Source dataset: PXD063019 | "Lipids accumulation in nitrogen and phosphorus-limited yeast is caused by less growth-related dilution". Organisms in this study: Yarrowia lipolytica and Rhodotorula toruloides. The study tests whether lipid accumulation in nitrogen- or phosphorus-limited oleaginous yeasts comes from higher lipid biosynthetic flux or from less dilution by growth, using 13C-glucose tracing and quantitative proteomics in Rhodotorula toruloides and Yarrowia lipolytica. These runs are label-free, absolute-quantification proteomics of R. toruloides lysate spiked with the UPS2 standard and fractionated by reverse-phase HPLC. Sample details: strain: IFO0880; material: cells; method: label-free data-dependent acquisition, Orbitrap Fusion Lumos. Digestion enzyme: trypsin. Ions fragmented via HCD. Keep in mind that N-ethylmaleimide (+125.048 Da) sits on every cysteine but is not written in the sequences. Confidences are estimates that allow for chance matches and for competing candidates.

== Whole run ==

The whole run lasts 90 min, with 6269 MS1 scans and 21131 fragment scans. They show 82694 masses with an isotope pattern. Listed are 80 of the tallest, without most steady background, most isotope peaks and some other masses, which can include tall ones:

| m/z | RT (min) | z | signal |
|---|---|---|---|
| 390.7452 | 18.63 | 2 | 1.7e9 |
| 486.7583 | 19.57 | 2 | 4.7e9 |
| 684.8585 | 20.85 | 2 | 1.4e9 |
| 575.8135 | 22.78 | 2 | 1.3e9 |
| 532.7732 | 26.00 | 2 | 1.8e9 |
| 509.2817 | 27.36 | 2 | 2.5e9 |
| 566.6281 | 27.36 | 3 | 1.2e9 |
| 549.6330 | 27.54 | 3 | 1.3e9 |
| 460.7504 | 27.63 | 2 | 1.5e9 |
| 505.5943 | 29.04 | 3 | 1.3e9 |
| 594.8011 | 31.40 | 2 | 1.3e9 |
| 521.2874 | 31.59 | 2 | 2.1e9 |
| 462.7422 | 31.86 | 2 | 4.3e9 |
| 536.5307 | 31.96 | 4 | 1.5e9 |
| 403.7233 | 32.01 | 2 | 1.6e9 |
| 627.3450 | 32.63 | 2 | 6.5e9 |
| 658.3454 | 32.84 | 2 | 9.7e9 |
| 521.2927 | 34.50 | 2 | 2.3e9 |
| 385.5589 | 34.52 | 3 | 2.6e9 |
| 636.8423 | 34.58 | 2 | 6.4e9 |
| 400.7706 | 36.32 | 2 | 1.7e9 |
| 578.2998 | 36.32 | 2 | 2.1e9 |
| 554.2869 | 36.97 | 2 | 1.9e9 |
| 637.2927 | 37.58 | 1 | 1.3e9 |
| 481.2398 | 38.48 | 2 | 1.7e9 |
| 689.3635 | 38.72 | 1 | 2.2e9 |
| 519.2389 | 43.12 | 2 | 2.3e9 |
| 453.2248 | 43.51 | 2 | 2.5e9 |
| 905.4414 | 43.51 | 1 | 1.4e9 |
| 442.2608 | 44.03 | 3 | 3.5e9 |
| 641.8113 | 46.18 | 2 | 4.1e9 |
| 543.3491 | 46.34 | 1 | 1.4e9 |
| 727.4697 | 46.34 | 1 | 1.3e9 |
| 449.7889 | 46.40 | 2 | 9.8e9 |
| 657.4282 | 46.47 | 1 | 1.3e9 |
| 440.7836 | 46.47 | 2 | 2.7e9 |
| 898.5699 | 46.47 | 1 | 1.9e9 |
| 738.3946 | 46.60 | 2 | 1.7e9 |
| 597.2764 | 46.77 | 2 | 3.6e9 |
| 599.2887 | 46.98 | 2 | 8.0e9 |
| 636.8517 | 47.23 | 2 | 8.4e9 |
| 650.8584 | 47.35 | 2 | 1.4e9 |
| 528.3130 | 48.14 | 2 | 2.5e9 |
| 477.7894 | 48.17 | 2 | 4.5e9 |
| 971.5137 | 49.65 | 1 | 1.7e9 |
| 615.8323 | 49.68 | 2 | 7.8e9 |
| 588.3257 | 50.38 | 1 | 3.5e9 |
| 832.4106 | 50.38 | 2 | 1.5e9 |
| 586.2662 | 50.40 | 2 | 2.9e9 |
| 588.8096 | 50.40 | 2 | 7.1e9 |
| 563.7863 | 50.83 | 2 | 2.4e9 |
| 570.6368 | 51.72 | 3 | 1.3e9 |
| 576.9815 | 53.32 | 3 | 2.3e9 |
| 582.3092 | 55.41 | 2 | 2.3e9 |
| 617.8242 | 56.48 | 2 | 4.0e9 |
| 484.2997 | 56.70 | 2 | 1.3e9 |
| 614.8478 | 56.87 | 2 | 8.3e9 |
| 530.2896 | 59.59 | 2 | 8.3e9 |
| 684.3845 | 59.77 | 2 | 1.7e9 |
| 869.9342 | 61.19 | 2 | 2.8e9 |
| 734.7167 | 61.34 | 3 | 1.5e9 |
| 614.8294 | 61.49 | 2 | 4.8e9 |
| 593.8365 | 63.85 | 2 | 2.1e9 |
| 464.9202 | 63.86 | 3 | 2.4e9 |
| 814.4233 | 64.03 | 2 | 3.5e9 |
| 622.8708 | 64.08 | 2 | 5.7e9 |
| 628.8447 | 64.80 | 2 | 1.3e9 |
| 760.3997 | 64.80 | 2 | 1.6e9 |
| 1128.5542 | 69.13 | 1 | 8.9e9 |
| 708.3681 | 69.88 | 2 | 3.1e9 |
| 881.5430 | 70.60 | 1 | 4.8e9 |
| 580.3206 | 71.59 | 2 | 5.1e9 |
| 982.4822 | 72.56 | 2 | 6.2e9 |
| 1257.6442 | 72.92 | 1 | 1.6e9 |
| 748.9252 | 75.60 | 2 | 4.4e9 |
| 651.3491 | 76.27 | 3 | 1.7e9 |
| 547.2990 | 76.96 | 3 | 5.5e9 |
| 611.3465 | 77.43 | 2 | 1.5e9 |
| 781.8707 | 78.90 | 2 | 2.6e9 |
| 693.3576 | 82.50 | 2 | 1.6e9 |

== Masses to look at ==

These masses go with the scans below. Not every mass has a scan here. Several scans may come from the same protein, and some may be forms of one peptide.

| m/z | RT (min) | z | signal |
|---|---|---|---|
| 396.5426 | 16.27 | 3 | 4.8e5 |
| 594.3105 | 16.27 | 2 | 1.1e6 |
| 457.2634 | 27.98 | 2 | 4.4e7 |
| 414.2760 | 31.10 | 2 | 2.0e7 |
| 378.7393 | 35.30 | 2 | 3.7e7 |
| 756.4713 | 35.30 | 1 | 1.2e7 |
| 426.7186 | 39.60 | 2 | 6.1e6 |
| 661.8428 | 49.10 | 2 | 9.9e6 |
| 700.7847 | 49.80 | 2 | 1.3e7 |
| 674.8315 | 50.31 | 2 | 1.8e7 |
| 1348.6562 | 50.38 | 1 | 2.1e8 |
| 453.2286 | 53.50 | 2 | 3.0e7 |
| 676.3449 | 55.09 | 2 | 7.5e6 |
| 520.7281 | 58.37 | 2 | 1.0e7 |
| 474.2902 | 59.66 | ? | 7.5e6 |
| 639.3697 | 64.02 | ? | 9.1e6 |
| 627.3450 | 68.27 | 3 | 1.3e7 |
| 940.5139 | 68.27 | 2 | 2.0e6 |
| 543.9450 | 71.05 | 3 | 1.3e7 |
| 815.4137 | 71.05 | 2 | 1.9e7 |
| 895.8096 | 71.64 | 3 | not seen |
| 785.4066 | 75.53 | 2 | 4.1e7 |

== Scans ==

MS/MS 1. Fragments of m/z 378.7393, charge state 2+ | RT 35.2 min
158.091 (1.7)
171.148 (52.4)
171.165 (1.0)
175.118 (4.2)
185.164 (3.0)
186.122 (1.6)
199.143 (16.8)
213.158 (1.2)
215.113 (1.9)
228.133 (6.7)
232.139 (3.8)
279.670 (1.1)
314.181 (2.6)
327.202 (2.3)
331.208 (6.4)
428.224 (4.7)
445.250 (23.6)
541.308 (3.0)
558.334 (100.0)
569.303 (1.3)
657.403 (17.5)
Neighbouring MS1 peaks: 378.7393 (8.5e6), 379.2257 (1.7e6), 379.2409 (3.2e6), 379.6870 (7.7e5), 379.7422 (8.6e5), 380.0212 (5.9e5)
Peak annotations: [(175.12, "y1"), (232.14, "y2"), (331.21, "y3"), (445.25, "y4"), (558.33, "y5"), (279.67, "y5++"), (657.40, "y6"), (199.14, "b2"), (158.09, "y1-NH3"), (215.11, "y2-NH3"), (314.18, "y3-NH3"), (428.22, "y4-NH3"), (541.31, "y5-NH3"), (171.15, "a2"), (185.16, "int VL-CO"), (213.16, "int VL"), (228.13, "int LN"), (327.20, "int VLN")]
Proposed peptide: VVLNVGR 0.99
Source protein: DNA-directed RNA polymerase (FGENESH: predicted gene_13.228, A0A0K3CPA8)

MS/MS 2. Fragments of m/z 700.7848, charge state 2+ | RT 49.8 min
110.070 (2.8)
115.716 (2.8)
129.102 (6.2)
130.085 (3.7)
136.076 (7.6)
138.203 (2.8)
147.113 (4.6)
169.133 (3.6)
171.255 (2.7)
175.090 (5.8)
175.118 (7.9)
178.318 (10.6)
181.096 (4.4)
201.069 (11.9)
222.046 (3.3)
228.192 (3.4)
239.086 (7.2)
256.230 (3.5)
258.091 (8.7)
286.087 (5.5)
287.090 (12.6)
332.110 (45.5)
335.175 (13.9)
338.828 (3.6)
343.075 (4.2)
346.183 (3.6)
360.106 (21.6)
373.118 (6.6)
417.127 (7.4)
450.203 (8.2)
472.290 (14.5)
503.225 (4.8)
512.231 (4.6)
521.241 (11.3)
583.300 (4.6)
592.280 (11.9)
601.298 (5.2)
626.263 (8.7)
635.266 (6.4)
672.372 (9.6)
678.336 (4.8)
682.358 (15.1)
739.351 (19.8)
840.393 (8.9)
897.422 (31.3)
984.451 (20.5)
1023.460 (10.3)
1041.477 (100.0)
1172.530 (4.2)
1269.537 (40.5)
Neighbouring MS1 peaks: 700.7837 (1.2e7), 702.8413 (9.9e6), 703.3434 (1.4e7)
Peak annotations: [(147.11, "y1"), (335.18, "y3"), (450.20, "y4"), (521.24, "y5"), (592.28, "y6"), (739.35, "y7"), (840.39, "y8"), (897.42, "y9"), (984.45, "y10"), (1041.48, "y11"), (1269.54, "y12"), (635.27, "y12++"), (360.11, "b2"), (417.13, "b3"), (129.10, "y1-H2O"), (130.09, "y1-NH3"), (503.23, "y5-H2O"), (1023.46, "y11-H2O"), (512.23, "y11-H2O++"), (626.26, "y12-H2O++"), (332.11, "a2"), (258.09, "int CG-CO"), (286.09, "int CG"), (373.12, "int CGS")]
Proposed peptide: MCGSGTFAADGMK 0.99
Source protein: DNA-directed RNA polymerase (FGENESH: predicted gene_13.228, A0A0K3CPA8)

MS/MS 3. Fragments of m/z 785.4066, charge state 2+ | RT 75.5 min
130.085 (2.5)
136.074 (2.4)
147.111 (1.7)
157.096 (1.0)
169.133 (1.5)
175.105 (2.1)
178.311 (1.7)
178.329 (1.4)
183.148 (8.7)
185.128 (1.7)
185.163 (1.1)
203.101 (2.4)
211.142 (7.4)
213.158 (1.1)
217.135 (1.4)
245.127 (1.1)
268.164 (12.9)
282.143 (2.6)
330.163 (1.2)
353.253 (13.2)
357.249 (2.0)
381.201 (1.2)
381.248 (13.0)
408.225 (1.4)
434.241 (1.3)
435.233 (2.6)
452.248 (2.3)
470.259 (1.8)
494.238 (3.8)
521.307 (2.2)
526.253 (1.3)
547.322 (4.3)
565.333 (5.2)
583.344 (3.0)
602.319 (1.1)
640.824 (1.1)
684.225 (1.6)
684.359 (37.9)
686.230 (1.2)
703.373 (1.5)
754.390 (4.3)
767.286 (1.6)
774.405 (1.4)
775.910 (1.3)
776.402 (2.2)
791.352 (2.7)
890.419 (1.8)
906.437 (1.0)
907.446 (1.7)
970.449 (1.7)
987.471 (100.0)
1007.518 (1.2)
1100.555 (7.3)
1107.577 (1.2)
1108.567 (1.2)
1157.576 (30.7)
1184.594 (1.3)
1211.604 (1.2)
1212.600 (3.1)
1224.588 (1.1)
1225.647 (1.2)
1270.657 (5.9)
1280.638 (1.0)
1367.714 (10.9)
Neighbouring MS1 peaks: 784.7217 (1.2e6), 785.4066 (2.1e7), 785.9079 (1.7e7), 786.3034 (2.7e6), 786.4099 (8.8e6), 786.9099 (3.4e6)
Peak annotations: [(435.23, "y3"), (791.35, "y5"), (890.42, "y6"), (987.47, "y7"), (494.24, "y7++"), (1100.56, "y8"), (1157.58, "y9"), (1270.66, "y10"), (1367.71, "y11"), (684.36, "y11++"), (203.10, "b2"), (470.26, "b5"), (583.34, "b6"), (1007.52, "b9"), (970.45, "y7-NH3"), (282.14, "b3-H2O"), (452.25, "b5-H2O"), (565.33, "b6-H2O"), (175.11, "a2"), (776.40, "prec-H2O++"), (183.15, "int PL-CO"), (211.14, "int PL"), (268.16, "int PLG"), (381.25, "int PLGL"), (136.07, "Y immonium")]
Proposed peptide: TTPLGLPVCQPYR 0.99
Source protein: DNA-directed RNA polymerase (FGENESH: predicted gene_13.228, A0A0K3CPA8)

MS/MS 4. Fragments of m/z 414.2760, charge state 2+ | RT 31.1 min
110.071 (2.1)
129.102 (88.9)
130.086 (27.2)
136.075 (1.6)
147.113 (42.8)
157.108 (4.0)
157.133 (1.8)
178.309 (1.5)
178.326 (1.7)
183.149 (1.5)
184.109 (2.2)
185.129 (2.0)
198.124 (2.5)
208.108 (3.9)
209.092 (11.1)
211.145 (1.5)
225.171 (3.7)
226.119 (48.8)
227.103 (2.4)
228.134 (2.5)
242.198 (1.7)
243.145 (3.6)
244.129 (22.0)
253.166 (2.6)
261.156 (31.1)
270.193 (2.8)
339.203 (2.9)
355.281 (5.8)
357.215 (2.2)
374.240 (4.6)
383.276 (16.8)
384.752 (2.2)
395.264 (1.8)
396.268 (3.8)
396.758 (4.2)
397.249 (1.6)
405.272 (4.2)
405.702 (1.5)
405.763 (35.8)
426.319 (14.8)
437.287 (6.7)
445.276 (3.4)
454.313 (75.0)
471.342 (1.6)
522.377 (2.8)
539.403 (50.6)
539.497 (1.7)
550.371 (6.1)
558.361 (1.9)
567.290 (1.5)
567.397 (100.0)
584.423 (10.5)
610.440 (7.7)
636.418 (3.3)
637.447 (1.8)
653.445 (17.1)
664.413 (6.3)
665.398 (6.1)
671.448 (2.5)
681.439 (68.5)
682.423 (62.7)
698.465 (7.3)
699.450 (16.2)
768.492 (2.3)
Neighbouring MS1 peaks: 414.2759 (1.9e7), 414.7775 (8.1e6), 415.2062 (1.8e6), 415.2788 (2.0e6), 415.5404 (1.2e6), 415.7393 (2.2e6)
Peak annotations: [(147.11, "y1"), (261.16, "y2"), (374.24, "y3"), (445.28, "y4"), (558.36, "y5"), (671.45, "y6"), (270.19, "b2"), (383.28, "b3"), (454.31, "b4"), (567.40, "b5"), (681.44, "b6"), (129.10, "y1-H2O"), (130.09, "y1-NH3"), (243.15, "y2-H2O"), (244.13, "y2-NH3"), (357.22, "y3-NH3"), (253.17, "b2-NH3"), (437.29, "b4-NH3"), (550.37, "b5-NH3"), (664.41, "b6-NH3"), (242.20, "a2"), (355.28, "a3"), (426.32, "a4"), (539.40, "a5"), (653.45, "a6"), (405.27, "prec-H2O++"), (405.76, "prec-NH3++"), (157.13, "int LA-CO"), (185.13, "int LA"), (228.13, "int LN")]
Proposed peptide: RLLALNK 0.99
Source protein: BY PROTMAP: gi|472580857|gb|EMS18624.1| Xaa-Pro dipeptidase [Rhodosporidium toruloides NP11] gi|647403497|emb|CDR49611.1| RHTO0S28e01640g1_1 [Rhodosporidium toruloides] (FGENESH: predicted gene_5.200, A0A0K3CAP4)

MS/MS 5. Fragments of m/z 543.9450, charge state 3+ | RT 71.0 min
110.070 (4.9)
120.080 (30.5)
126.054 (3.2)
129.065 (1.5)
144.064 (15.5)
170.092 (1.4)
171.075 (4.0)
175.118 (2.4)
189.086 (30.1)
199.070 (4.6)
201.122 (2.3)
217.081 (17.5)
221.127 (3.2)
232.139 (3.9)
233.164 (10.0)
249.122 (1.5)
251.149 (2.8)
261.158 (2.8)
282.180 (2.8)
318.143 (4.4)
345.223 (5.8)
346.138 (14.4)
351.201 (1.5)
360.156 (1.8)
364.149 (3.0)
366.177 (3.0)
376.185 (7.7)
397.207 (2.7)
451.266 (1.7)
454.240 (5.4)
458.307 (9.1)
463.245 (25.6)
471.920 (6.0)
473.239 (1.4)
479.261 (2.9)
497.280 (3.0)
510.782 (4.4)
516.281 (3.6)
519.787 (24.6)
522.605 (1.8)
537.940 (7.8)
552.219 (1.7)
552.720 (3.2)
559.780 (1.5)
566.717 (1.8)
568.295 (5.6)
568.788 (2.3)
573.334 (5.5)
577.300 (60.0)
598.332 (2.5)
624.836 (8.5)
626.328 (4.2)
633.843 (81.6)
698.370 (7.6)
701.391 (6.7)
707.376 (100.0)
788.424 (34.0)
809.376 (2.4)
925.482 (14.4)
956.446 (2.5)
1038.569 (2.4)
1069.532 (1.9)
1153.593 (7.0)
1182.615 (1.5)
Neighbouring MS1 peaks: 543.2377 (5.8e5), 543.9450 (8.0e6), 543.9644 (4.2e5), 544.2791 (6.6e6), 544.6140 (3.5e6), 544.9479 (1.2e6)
Peak annotations: [(175.12, "y1"), (232.14, "y2"), (345.22, "y3"), (458.31, "y4"), (573.33, "y5"), (701.39, "y6"), (351.20, "y6++"), (788.42, "y7"), (925.48, "y8"), (463.25, "y8++"), (1038.57, "y9"), (519.79, "y9++"), (1153.59, "y10"), (577.30, "y10++"), (633.84, "y11++"), (707.38, "y12++"), (471.92, "y12+++"), (217.08, "b2"), (364.15, "b3"), (454.24, "y8-H2O++"), (510.78, "y9-H2O++"), (568.30, "y10-H2O++"), (568.79, "y10-NH3++"), (624.84, "y11-H2O++"), (698.37, "y12-H2O++"), (199.07, "b2-H2O"), (346.14, "b3-H2O"), (189.09, "a2"), (537.94, "prec-H2O+++"), (221.13, "int TF-CO"), (233.16, "int FI-CO"), (249.12, "int TF"), (251.15, "int LH"), (261.16, "int FI"), (366.18, "int DLH"), (376.19, "int FID"), (479.26, "int IDLH"), (110.07, "H immonium"), (120.08, "F immonium")]
Proposed peptide: DTFIDLHSQDILGR 0.99
Source protein: DNA-directed RNA polymerase (FGENESH: predicted gene_13.228, A0A0K3CPA8)

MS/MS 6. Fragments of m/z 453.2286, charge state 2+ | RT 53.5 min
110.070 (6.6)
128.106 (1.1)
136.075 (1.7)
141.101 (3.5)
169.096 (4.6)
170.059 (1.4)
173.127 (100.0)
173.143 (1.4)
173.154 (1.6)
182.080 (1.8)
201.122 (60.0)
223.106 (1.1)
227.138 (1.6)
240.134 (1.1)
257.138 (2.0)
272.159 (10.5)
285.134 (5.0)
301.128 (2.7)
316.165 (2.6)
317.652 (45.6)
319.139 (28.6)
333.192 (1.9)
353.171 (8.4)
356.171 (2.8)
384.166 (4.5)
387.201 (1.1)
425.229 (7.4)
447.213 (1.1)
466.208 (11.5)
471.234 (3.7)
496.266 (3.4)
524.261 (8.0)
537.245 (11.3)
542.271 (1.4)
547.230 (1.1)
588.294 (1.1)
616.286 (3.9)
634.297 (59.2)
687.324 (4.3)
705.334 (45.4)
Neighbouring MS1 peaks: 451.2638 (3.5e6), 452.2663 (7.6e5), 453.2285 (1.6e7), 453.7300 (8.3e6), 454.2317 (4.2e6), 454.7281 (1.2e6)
Peak annotations: [(182.08, "y1"), (319.14, "y2"), (466.21, "y3"), (537.25, "y4"), (634.30, "y5"), (317.65, "y5++"), (705.33, "y6"), (353.17, "y6++"), (201.12, "b2"), (272.16, "b3"), (301.13, "y2-H2O"), (173.13, "a2"), (141.10, "int AP-CO"), (169.10, "int AP"), (240.13, "int APA"), (257.14, "int FH-CO"), (285.13, "int FH"), (316.17, "int PAF"), (356.17, "int AFH"), (387.20, "int APAF"), (110.07, "H immonium"), (136.08, "Y immonium")]
Proposed peptide: SLAPAFHY 0.99
Source protein: BY PROTMAP: gi|472580857|gb|EMS18624.1| Xaa-Pro dipeptidase [Rhodosporidium toruloides NP11] gi|647403497|emb|CDR49611.1| RHTO0S28e01640g1_1 [Rhodosporidium toruloides] (FGENESH: predicted gene_5.200, A0A0K3CAP4)

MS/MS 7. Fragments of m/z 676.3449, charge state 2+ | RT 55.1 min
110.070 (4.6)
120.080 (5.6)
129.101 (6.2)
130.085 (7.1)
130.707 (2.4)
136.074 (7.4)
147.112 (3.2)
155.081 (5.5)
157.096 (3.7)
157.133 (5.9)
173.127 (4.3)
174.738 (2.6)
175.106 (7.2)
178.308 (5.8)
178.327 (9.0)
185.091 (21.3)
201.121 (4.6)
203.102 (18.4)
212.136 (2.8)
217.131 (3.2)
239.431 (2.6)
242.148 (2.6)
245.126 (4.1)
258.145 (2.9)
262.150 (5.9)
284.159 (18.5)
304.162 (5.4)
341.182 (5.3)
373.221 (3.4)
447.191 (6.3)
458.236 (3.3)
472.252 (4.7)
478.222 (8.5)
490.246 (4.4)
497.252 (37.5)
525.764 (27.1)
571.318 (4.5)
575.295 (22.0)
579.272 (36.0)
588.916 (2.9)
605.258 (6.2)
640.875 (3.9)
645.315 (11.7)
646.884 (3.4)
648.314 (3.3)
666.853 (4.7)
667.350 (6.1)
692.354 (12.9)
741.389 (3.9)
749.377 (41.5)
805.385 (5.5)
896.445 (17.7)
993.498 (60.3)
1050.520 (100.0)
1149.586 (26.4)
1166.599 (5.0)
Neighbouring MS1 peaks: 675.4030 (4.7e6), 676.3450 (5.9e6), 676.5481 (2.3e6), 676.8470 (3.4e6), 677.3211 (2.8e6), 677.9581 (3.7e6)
Peak annotations: [(262.15, "y2"), (478.22, "y4"), (579.27, "y5"), (692.35, "y6"), (749.38, "y7"), (896.45, "y8"), (993.50, "y9"), (497.25, "y9++"), (1050.52, "y10"), (525.76, "y10++"), (1149.59, "y11"), (575.30, "y11++"), (203.10, "b2"), (245.13, "y2-NH3"), (185.09, "b2-H2O"), (284.16, "b3-H2O"), (341.18, "b4-H2O"), (175.11, "a2"), (129.10, "int VG-CO"), (155.08, "int GP"), (157.10, "int VG"), (173.13, "int TV-CO"), (201.12, "int TV"), (258.15, "int TVG"), (120.08, "F immonium")]
Proposed peptide: TTVGPFGITSQ[Deamidated]SR 0.98
Source protein: Cytochrome b-c1 complex subunit Rieske, mitochondrial (FGENESH: predicted gene_4.93, A0A0K3CGZ5)

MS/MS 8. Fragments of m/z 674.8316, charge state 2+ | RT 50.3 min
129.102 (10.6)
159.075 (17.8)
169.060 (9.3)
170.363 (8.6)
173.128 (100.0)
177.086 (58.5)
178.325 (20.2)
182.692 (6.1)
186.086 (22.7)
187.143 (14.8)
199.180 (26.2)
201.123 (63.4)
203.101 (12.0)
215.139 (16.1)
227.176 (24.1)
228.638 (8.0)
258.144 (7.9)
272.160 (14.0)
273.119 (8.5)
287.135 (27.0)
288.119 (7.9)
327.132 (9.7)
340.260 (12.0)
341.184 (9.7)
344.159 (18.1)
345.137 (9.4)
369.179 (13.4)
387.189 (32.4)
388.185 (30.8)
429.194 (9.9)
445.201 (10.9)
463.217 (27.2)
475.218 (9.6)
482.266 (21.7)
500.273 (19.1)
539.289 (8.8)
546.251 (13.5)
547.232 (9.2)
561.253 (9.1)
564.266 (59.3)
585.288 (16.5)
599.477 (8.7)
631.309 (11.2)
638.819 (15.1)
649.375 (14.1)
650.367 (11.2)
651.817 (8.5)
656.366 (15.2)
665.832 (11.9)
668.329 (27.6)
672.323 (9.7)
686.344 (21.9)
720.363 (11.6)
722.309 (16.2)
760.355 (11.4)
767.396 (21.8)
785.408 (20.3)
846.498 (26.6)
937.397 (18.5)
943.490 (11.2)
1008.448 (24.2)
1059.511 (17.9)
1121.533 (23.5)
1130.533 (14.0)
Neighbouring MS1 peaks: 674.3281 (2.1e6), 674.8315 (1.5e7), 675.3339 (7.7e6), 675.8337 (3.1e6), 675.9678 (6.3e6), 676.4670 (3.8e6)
Peak annotations: [(177.09, "y2"), (463.22, "y5"), (564.27, "y6"), (720.36, "y8"), (201.12, "b2"), (272.16, "b3"), (387.19, "b4"), (500.27, "b5"), (686.34, "b7"), (785.41, "b8"), (159.08, "y2-H2O"), (287.14, "y3-H2O"), (288.12, "y3-NH3"), (344.16, "y4-H2O"), (345.14, "y4-NH3"), (445.20, "y5-H2O"), (546.25, "y6-H2O"), (547.23, "y6-NH3"), (1059.51, "y11-H2O"), (1130.53, "y12-H2O"), (369.18, "b4-H2O"), (482.27, "b5-H2O"), (668.33, "b7-H2O"), (767.40, "b8-H2O"), (173.13, "a2"), (665.83, "prec-H2O++"), (186.09, "int GQ"), (203.10, "int TT"), (258.14, "int GVT"), (273.12, "int GQS"), (388.19, "int TTGQ")]
Proposed peptide: TVADIEGVTTGQSA 0.99
Source protein: BY PROTMAP: gi|472580857|gb|EMS18624.1| Xaa-Pro dipeptidase [Rhodosporidium toruloides NP11] gi|647403497|emb|CDR49611.1| RHTO0S28e01640g1_1 [Rhodosporidium toruloides] (FGENESH: predicted gene_5.200, A0A0K3CAP4)

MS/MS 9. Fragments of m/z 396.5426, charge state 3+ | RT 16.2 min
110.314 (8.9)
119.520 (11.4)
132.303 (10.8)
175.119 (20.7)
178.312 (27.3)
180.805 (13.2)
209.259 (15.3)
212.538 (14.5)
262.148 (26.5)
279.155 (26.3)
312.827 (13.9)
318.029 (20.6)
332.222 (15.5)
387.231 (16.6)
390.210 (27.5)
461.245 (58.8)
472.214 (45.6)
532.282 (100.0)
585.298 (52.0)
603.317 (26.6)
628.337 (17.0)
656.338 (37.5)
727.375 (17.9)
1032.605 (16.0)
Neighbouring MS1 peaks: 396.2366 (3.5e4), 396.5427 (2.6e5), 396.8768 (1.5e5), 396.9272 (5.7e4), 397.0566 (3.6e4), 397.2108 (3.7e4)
Peak annotations: [(175.12, "y1"), (262.15, "y2"), (390.21, "y3"), (461.25, "y4"), (532.28, "y5"), (603.32, "y6"), (472.21, "b4"), (585.30, "b5"), (656.34, "b6"), (727.38, "b7"), (628.34, "a6")]
Proposed peptide: GREELAAAQSR 0.98
Source protein: BY PROTMAP: gi|342320215|gb|EGU12157.1| Proteophosphoglycan 5 [Rhodotorula glutinis ATCC 204091] (FGENESH: predicted gene_11.172, A0A0K3CMY0)

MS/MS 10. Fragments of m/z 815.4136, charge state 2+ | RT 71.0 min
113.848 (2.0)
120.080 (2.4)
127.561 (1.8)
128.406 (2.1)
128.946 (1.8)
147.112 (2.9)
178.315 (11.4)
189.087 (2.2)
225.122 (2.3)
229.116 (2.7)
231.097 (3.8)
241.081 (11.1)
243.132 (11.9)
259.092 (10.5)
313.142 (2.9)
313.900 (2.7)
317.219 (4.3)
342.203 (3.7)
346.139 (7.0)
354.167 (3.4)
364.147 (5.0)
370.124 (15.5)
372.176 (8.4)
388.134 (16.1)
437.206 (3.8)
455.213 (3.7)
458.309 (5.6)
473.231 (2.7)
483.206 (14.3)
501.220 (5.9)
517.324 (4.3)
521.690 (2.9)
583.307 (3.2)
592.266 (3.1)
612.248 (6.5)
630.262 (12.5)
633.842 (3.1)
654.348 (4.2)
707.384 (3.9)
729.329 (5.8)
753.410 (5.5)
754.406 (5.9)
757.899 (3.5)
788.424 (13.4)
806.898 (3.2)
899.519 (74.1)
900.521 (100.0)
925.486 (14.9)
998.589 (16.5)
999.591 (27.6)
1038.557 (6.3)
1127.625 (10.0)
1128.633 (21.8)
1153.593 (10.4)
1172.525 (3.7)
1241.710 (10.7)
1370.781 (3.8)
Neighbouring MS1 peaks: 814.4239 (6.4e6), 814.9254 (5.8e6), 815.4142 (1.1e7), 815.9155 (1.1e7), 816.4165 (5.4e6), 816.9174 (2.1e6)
Same neutral mass as scan 5, in a different charge state and at about the same time. Recurring here: that scan's b3, y4, y7, y8, y9, y10, y11++ and y12++.
Peak annotations: [(458.31, "y4"), (788.42, "y7"), (925.49, "y8"), (1038.56, "y9"), (1153.59, "y10"), (633.84, "y11++"), (707.38, "y12++"), (757.90, "y13++"), (364.15, "b3"), (592.27, "b5"), (1172.53, "b10"), (346.14, "b3-H2O"), (189.09, "a2"), (806.90, "prec-NH3++"), (120.08, "F immonium")]
Proposed peptide: DTFIDLHSQDILGR 0.99
Source protein: DNA-directed RNA polymerase (FGENESH: predicted gene_13.228, A0A0K3CPA8)
Likely interfering peptide: EEELEVPEGVTVAVK, charge 2, m/z 814.42; its peaks: y1 147.11, b2 259.09, y3 317.22, b3 388.13, b4 501.22, b5 630.26, b6 729.33, y9 899.52, y10 998.59, y11 1127.63

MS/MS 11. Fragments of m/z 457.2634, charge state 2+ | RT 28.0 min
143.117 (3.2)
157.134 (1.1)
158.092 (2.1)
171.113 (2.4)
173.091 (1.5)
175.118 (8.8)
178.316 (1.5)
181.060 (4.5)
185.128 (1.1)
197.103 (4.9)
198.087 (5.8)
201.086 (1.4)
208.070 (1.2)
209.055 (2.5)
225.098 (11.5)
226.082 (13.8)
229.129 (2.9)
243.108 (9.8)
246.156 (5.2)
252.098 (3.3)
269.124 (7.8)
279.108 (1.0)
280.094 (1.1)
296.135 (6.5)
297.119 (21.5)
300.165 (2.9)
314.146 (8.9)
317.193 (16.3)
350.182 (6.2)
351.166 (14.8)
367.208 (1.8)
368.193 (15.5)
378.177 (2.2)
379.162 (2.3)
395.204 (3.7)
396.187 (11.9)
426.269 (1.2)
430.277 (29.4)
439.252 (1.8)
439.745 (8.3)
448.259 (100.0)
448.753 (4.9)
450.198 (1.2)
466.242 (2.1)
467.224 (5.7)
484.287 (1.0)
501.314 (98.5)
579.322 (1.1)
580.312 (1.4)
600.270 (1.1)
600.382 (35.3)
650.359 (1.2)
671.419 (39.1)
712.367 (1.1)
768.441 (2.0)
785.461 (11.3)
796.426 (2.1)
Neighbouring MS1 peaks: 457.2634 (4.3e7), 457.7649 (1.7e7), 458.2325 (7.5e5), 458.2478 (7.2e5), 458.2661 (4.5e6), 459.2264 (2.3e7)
Peak annotations: [(175.12, "y1"), (246.16, "y2"), (317.19, "y3"), (430.28, "y4"), (501.31, "y5"), (600.38, "y6"), (671.42, "y7"), (785.46, "y8"), (243.11, "b2"), (314.15, "b3"), (158.09, "y1-NH3"), (229.13, "y2-NH3"), (300.17, "y3-NH3"), (484.29, "y5-NH3"), (768.44, "y8-NH3"), (225.10, "b2-H2O"), (226.08, "b2-NH3"), (296.14, "b3-H2O"), (297.12, "b3-NH3"), (395.20, "b4-H2O"), (396.19, "b4-NH3"), (466.24, "b5-H2O"), (467.22, "b5-NH3"), (579.32, "b6-H2O"), (580.31, "b6-NH3"), (650.36, "b7-H2O"), (448.26, "prec-H2O++"), (448.75, "prec-NH3++"), (143.12, "int AV-CO"), (157.13, "int AL-CO"), (171.11, "int AV"), (185.13, "int AL")]
Proposed peptide: QNAVALAAR 0.99
Source protein: BY PROTMAP: gi|472584521|gb|EMS22107.1| nucleoporin Nup44 [Rhodosporidium toruloides NP11] gi|647399372|emb|CDR43998.1| RHTO0S08e09142g1_1 [Rhodosporidium toruloides] (FGENESH: predicted gene_5.621, A0A0K3CFB3)

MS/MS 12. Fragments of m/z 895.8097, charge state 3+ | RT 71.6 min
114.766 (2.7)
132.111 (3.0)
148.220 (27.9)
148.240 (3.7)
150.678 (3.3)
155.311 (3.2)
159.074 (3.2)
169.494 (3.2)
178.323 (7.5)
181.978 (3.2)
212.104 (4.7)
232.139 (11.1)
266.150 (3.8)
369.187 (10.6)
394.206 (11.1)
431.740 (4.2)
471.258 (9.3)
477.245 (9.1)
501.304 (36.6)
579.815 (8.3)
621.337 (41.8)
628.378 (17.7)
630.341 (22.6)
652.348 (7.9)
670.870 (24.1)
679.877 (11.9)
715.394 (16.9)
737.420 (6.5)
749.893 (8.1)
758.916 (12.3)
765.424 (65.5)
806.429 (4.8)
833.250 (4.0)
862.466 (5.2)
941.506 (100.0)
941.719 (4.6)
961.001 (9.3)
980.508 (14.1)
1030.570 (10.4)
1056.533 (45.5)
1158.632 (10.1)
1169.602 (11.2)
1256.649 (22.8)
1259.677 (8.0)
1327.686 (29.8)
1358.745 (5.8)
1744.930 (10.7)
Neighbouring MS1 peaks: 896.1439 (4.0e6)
Peak annotations: [(232.14, "y2"), (628.38, "y6"), (941.51, "y9"), (471.26, "y9++"), (1056.53, "y10"), (1169.60, "y11"), (1256.65, "y12"), (1327.69, "y13"), (961.00, "y19++"), (369.19, "b3"), (652.35, "b6"), (765.42, "b7"), (431.74, "b8++"), (1030.57, "b10"), (1158.63, "b11"), (579.82, "b11++"), (1259.68, "b12"), (630.34, "b12++"), (1358.75, "b13"), (679.88, "b13++"), (715.39, "b14++"), (758.92, "b15++"), (1744.93, "b17"), (621.34, "b12-H2O++"), (670.87, "b13-H2O++"), (266.15, "int PPA"), (394.21, "int PPAQ")]
Proposed peptide: RPDPSVLPPAQTVASLDPSEPVSIGR 0.99
Source protein: BY PROTMAP: gi|342319628|gb|EGU11575.1| Proteophosphoglycan ppg4 [Rhodotorula glutinis ATCC 204091] (FGENESH: predicted gene_6.151, A0A0K3CEL9)

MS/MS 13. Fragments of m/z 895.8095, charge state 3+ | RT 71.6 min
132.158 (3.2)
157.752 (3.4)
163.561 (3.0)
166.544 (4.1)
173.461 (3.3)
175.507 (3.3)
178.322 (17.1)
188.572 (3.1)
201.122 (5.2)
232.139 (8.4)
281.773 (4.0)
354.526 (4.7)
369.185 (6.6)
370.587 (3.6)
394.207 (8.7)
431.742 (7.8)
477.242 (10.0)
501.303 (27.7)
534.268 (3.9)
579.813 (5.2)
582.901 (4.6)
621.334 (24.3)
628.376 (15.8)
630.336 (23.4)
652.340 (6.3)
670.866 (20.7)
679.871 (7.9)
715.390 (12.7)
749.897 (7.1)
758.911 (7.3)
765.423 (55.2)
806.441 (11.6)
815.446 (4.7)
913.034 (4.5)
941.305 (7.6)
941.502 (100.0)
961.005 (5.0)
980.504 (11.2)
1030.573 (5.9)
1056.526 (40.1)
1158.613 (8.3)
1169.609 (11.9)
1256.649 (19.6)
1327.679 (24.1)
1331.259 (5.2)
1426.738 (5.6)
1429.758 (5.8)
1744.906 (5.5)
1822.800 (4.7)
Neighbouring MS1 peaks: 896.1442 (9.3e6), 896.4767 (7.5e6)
The same precursor as scan 12 and at about the same time. Recurring here: scan 12's y2, y6, y9, y10, y11, y12, y13 and y19++.
Peak annotations: [(232.14, "y2"), (628.38, "y6"), (941.50, "y9"), (1056.53, "y10"), (1169.61, "y11"), (1256.65, "y12"), (1327.68, "y13"), (1426.74, "y14"), (961.01, "y19++"), (369.19, "b3"), (652.34, "b6"), (765.42, "b7"), (431.74, "b8++"), (1030.57, "b10"), (1158.61, "b11"), (579.81, "b11++"), (630.34, "b12++"), (679.87, "b13++"), (1429.76, "b14"), (715.39, "b14++"), (758.91, "b15++"), (815.45, "b16++"), (1744.91, "b17"), (621.33, "b12-H2O++"), (670.87, "b13-H2O++"), (749.90, "b15-H2O++"), (806.44, "b16-H2O++"), (201.12, "int TV"), (394.21, "int PPAQ")]
Proposed peptide: RPDPSVLPPAQTVASLDPSEPVSIGR 0.99
Source protein: BY PROTMAP: gi|342319628|gb|EGU11575.1| Proteophosphoglycan ppg4 [Rhodotorula glutinis ATCC 204091] (FGENESH: predicted gene_6.151, A0A0K3CEL9)

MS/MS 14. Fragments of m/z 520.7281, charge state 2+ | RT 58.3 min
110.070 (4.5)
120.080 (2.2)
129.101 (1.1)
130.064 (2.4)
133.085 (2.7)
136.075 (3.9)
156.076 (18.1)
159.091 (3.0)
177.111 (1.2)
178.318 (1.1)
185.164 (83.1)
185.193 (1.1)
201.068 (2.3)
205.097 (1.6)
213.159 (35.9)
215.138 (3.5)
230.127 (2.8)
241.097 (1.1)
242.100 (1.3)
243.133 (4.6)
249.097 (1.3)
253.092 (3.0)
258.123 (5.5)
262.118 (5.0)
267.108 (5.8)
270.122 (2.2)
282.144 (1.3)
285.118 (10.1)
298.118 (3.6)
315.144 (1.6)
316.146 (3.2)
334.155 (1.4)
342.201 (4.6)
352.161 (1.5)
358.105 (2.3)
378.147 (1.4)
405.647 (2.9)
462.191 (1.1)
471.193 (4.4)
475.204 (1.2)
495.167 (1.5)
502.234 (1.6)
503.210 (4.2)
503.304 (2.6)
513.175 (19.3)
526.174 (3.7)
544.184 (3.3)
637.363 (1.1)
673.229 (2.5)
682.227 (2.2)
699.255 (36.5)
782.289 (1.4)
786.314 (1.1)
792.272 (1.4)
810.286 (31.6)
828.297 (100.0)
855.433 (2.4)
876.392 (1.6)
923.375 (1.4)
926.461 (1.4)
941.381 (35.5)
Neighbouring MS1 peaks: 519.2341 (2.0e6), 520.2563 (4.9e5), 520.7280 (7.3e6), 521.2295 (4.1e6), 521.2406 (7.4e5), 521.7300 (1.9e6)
Peak annotations: [(156.08, "y1"), (285.12, "y2"), (513.18, "y3"), (699.26, "y4"), (828.30, "y5"), (941.38, "y6"), (471.19, "y6++"), (213.16, "b2"), (342.20, "b3"), (267.11, "y2-H2O"), (495.17, "y3-H2O"), (810.29, "y5-H2O"), (405.65, "y5-H2O++"), (923.38, "y6-H2O"), (462.19, "y6-H2O++"), (185.16, "a2"), (215.14, "int LE-CO"), (243.13, "int LE"), (358.11, "int CE"), (526.17, "int EWC-H2O"), (544.18, "int EWC"), (673.23, "int EWCE"), (110.07, "H immonium"), (159.09, "W immonium")]
Proposed peptide: VLEWCEH 0.99
Source protein: E3 ubiquitin ligase complex SCF subunit (Rt10032_c02g0881, A0A511KBS7)

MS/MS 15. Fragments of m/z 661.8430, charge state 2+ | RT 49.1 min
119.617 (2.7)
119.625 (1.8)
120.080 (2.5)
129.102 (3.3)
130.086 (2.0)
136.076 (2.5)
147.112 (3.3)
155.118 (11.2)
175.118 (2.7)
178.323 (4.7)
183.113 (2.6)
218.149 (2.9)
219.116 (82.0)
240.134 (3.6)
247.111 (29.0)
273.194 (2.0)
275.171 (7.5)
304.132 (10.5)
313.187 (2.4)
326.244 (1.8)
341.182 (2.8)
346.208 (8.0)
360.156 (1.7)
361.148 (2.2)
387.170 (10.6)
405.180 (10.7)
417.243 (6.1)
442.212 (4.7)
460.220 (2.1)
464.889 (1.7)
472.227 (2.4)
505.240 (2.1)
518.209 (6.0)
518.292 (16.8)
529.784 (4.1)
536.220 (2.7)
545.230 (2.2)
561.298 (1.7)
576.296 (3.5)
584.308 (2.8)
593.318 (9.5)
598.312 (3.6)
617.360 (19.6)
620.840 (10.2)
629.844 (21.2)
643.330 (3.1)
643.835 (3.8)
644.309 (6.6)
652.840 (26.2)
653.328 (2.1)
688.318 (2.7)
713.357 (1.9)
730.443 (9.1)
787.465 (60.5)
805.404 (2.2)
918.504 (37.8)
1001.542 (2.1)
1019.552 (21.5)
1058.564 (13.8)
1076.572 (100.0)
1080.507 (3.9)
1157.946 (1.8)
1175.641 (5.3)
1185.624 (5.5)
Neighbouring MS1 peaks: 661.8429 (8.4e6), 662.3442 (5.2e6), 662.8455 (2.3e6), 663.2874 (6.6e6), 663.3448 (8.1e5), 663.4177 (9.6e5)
Peak annotations: [(147.11, "y1"), (218.15, "y2"), (275.17, "y3"), (346.21, "y4"), (417.24, "y5"), (518.29, "y6"), (617.36, "y7"), (730.44, "y8"), (787.47, "y9"), (918.50, "y10"), (1019.55, "y11"), (1076.57, "y12"), (1175.64, "y13"), (247.11, "b2"), (304.13, "b3"), (405.18, "b4"), (536.22, "b5"), (129.10, "y1-H2O"), (130.09, "y1-NH3"), (1001.54, "y11-H2O"), (1058.56, "y12-H2O"), (529.78, "y12-H2O++"), (183.11, "b2-CH4SO"), (240.13, "b3-CH4SO"), (341.18, "b4-CH4SO"), (387.17, "b4-H2O"), (518.21, "b5-H2O"), (688.32, "b7-H2O"), (219.12, "a2"), (629.84, "prec-CH4SO++"), (652.84, "prec-H2O++"), (653.33, "prec-NH3++")]
Proposed peptide: M[Oxidation]VGTMGLVTAAGAK 0.99
Source protein: Cytochrome b-c1 complex subunit Rieske, mitochondrial (FGENESH: predicted gene_4.93, A0A0K3CGZ5)

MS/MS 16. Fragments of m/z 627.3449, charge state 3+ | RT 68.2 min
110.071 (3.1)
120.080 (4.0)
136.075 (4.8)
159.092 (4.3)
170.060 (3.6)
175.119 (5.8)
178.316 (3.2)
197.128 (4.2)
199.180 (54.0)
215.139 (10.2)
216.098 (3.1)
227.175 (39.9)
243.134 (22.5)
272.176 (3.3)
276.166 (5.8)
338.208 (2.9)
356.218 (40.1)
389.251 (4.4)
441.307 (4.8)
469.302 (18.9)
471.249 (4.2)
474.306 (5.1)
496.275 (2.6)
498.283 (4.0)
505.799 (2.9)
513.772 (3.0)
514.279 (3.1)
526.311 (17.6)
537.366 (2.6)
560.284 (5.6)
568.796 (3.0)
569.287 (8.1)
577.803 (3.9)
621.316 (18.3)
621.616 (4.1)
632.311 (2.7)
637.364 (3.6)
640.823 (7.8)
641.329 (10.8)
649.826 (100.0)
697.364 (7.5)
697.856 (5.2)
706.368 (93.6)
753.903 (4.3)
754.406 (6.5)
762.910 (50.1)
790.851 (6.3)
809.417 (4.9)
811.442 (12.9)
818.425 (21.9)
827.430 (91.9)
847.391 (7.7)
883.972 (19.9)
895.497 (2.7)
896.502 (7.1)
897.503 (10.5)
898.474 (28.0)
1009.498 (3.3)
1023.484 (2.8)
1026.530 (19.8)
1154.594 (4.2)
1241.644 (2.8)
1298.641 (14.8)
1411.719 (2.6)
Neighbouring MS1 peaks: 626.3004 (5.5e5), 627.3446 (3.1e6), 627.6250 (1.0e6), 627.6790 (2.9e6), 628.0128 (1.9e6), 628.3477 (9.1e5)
Peak annotations: [(175.12, "y1"), (276.17, "y2"), (389.25, "y3"), (526.31, "y4"), (641.33, "y5"), (811.44, "y7"), (898.47, "y8"), (1026.53, "y9"), (513.77, "y9++"), (1154.59, "y10"), (577.80, "y10++"), (621.32, "y11++"), (1298.64, "y12"), (649.83, "y12++"), (1411.72, "y13"), (706.37, "y13++"), (762.91, "y14++"), (827.43, "y15++"), (883.97, "y16++"), (227.18, "b2"), (356.22, "b3"), (469.30, "b4"), (1009.50, "y9-NH3"), (568.80, "y10-H2O++"), (569.29, "y10-NH3++"), (640.82, "y12-H2O++"), (697.36, "y13-H2O++"), (697.86, "y13-NH3++"), (753.90, "y14-H2O++"), (818.43, "y15-H2O++"), (338.21, "b3-H2O"), (199.18, "a2"), (441.31, "a4"), (197.13, "int LT-H2O"), (215.14, "int LT"), (216.10, "int SQ"), (243.13, "int LE"), (110.07, "H immonium"), (514.28, "y9++ iso1"), (754.41, "y14-H2O++ iso1")]
Proposed peptide: ILEILGSQQSGLDHLTR 0.99
Source protein: BY PROTMAP: gi|472584521|gb|EMS22107.1| nucleoporin Nup44 [Rhodosporidium toruloides NP11] gi|647399372|emb|CDR43998.1| RHTO0S08e09142g1_1 [Rhodosporidium toruloides] (FGENESH: predicted gene_5.621, A0A0K3CFB3)

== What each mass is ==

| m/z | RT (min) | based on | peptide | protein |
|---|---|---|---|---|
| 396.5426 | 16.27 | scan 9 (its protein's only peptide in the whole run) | GREELAAAQSR | BY PROTMAP: gi|342320215|gb|EGU12157.1| Proteophosphoglycan 5 [Rhodotorula glutinis ATCC 204091] (A0A0K3CMY0) (rests on one peptide) |
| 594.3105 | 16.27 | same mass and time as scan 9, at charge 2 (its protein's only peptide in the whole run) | GREELAAAQSR | BY PROTMAP: gi|342320215|gb|EGU12157.1| Proteophosphoglycan 5 [Rhodotorula glutinis ATCC 204091] (A0A0K3CMY0) (rests on one peptide) |
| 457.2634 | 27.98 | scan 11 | QNAVALAAR | BY PROTMAP: gi|472584521|gb|EMS22107.1| nucleoporin Nup44 [Rhodosporidium toruloides NP11] gi|647399372|emb|CDR43998.1| RHTO0S08e09142g1_1 [Rhodosporidium toruloides] (A0A0K3CFB3) |
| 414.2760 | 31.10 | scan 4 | RLLALNK | BY PROTMAP: gi|472580857|gb|EMS18624.1| Xaa-Pro dipeptidase [Rhodosporidium toruloides NP11] gi|647403497|emb|CDR49611.1| RHTO0S28e01640g1_1 [Rhodosporidium toruloides] (A0A0K3CAP4) |
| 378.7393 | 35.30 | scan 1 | VVLNVGR | DNA-directed RNA polymerase (A0A0K3CPA8) |
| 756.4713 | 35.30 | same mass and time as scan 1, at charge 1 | VVLNVGR | DNA-directed RNA polymerase (A0A0K3CPA8) |
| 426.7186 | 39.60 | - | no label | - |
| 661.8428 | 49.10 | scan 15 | M[Oxidation]VGTMGLVTAAGAK | Cytochrome b-c1 complex subunit Rieske, mitochondrial (A0A0K3CGZ5) |
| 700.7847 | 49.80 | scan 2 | MCGSGTFAADGMK | DNA-directed RNA polymerase (A0A0K3CPA8) |
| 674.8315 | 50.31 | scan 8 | TVADIEGVTTGQSA | BY PROTMAP: gi|472580857|gb|EMS18624.1| Xaa-Pro dipeptidase [Rhodosporidium toruloides NP11] gi|647403497|emb|CDR49611.1| RHTO0S28e01640g1_1 [Rhodosporidium toruloides] (A0A0K3CAP4) |
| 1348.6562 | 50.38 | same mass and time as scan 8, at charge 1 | TVADIEGVTTGQSA | BY PROTMAP: gi|472580857|gb|EMS18624.1| Xaa-Pro dipeptidase [Rhodosporidium toruloides NP11] gi|647403497|emb|CDR49611.1| RHTO0S28e01640g1_1 [Rhodosporidium toruloides] (A0A0K3CAP4) |
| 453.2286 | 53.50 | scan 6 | SLAPAFHY | BY PROTMAP: gi|472580857|gb|EMS18624.1| Xaa-Pro dipeptidase [Rhodosporidium toruloides NP11] gi|647403497|emb|CDR49611.1| RHTO0S28e01640g1_1 [Rhodosporidium toruloides] (A0A0K3CAP4) |
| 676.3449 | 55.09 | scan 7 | TTVGPFGITSQ[Deamidated]SR | Cytochrome b-c1 complex subunit Rieske, mitochondrial (A0A0K3CGZ5) |
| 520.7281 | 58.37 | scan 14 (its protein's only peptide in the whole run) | VLEWCEH | E3 ubiquitin ligase complex SCF subunit (A0A511KBS7) (rests on one peptide) |
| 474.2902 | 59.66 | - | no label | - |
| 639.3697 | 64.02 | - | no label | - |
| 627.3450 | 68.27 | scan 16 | ILEILGSQQSGLDHLTR | BY PROTMAP: gi|472584521|gb|EMS22107.1| nucleoporin Nup44 [Rhodosporidium toruloides NP11] gi|647399372|emb|CDR43998.1| RHTO0S08e09142g1_1 [Rhodosporidium toruloides] (A0A0K3CFB3) |
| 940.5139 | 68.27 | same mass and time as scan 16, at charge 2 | ILEILGSQQSGLDHLTR | BY PROTMAP: gi|472584521|gb|EMS22107.1| nucleoporin Nup44 [Rhodosporidium toruloides NP11] gi|647399372|emb|CDR43998.1| RHTO0S08e09142g1_1 [Rhodosporidium toruloides] (A0A0K3CFB3) |
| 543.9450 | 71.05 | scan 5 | DTFIDLHSQDILGR | DNA-directed RNA polymerase (A0A0K3CPA8) |
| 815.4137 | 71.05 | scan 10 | DTFIDLHSQDILGR | DNA-directed RNA polymerase (A0A0K3CPA8) |
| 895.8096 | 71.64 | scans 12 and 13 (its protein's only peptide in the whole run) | RPDPSVLPPAQTVASLDPSEPVSIGR | BY PROTMAP: gi|342319628|gb|EGU11575.1| Proteophosphoglycan ppg4 [Rhodotorula glutinis ATCC 204091] (A0A0K3CEL9) (rests on one peptide) |
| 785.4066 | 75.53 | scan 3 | TTPLGLPVCQPYR | DNA-directed RNA polymerase (A0A0K3CPA8) |

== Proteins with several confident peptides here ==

- Scans 1, 2, 3, 5 and 10: 4 peptides of DNA-directed RNA polymerase (FGENESH: predicted gene_13.228, A0A0K3CPA8). These scans cover residues 456-468, 472-478, 1087-1099 and 1182-1195 of its 1343 residues.
- Scans 4, 6 and 8: 3 peptides of BY PROTMAP: gi|472580857|gb|EMS18624.1| Xaa-Pro dipeptidase [Rhodosporidium toruloides NP11] gi|647403497|emb|CDR49611.1| RHTO0S28e01640g1_1 [Rhodosporidium toruloides] (FGENESH: predicted gene_5.200, A0A0K3CAP4). These scans cover residues 14-20, 23-30 and 472-485 of its 485 residues.
- Scans 7 and 15: 2 peptides of Cytochrome b-c1 complex subunit Rieske, mitochondrial (FGENESH: predicted gene_4.93, A0A0K3CGZ5). These scans cover residues 60-72 and 121-134 of its 278 residues.
- Scans 11 and 16: 2 peptides of BY PROTMAP: gi|472584521|gb|EMS22107.1| nucleoporin Nup44 [Rhodosporidium toruloides NP11] gi|647399372|emb|CDR43998.1| RHTO0S08e09142g1_1 [Rhodosporidium toruloides] (FGENESH: predicted gene_5.621, A0A0K3CFB3). These scans cover residues 360-368 and 453-469 of its 505 residues.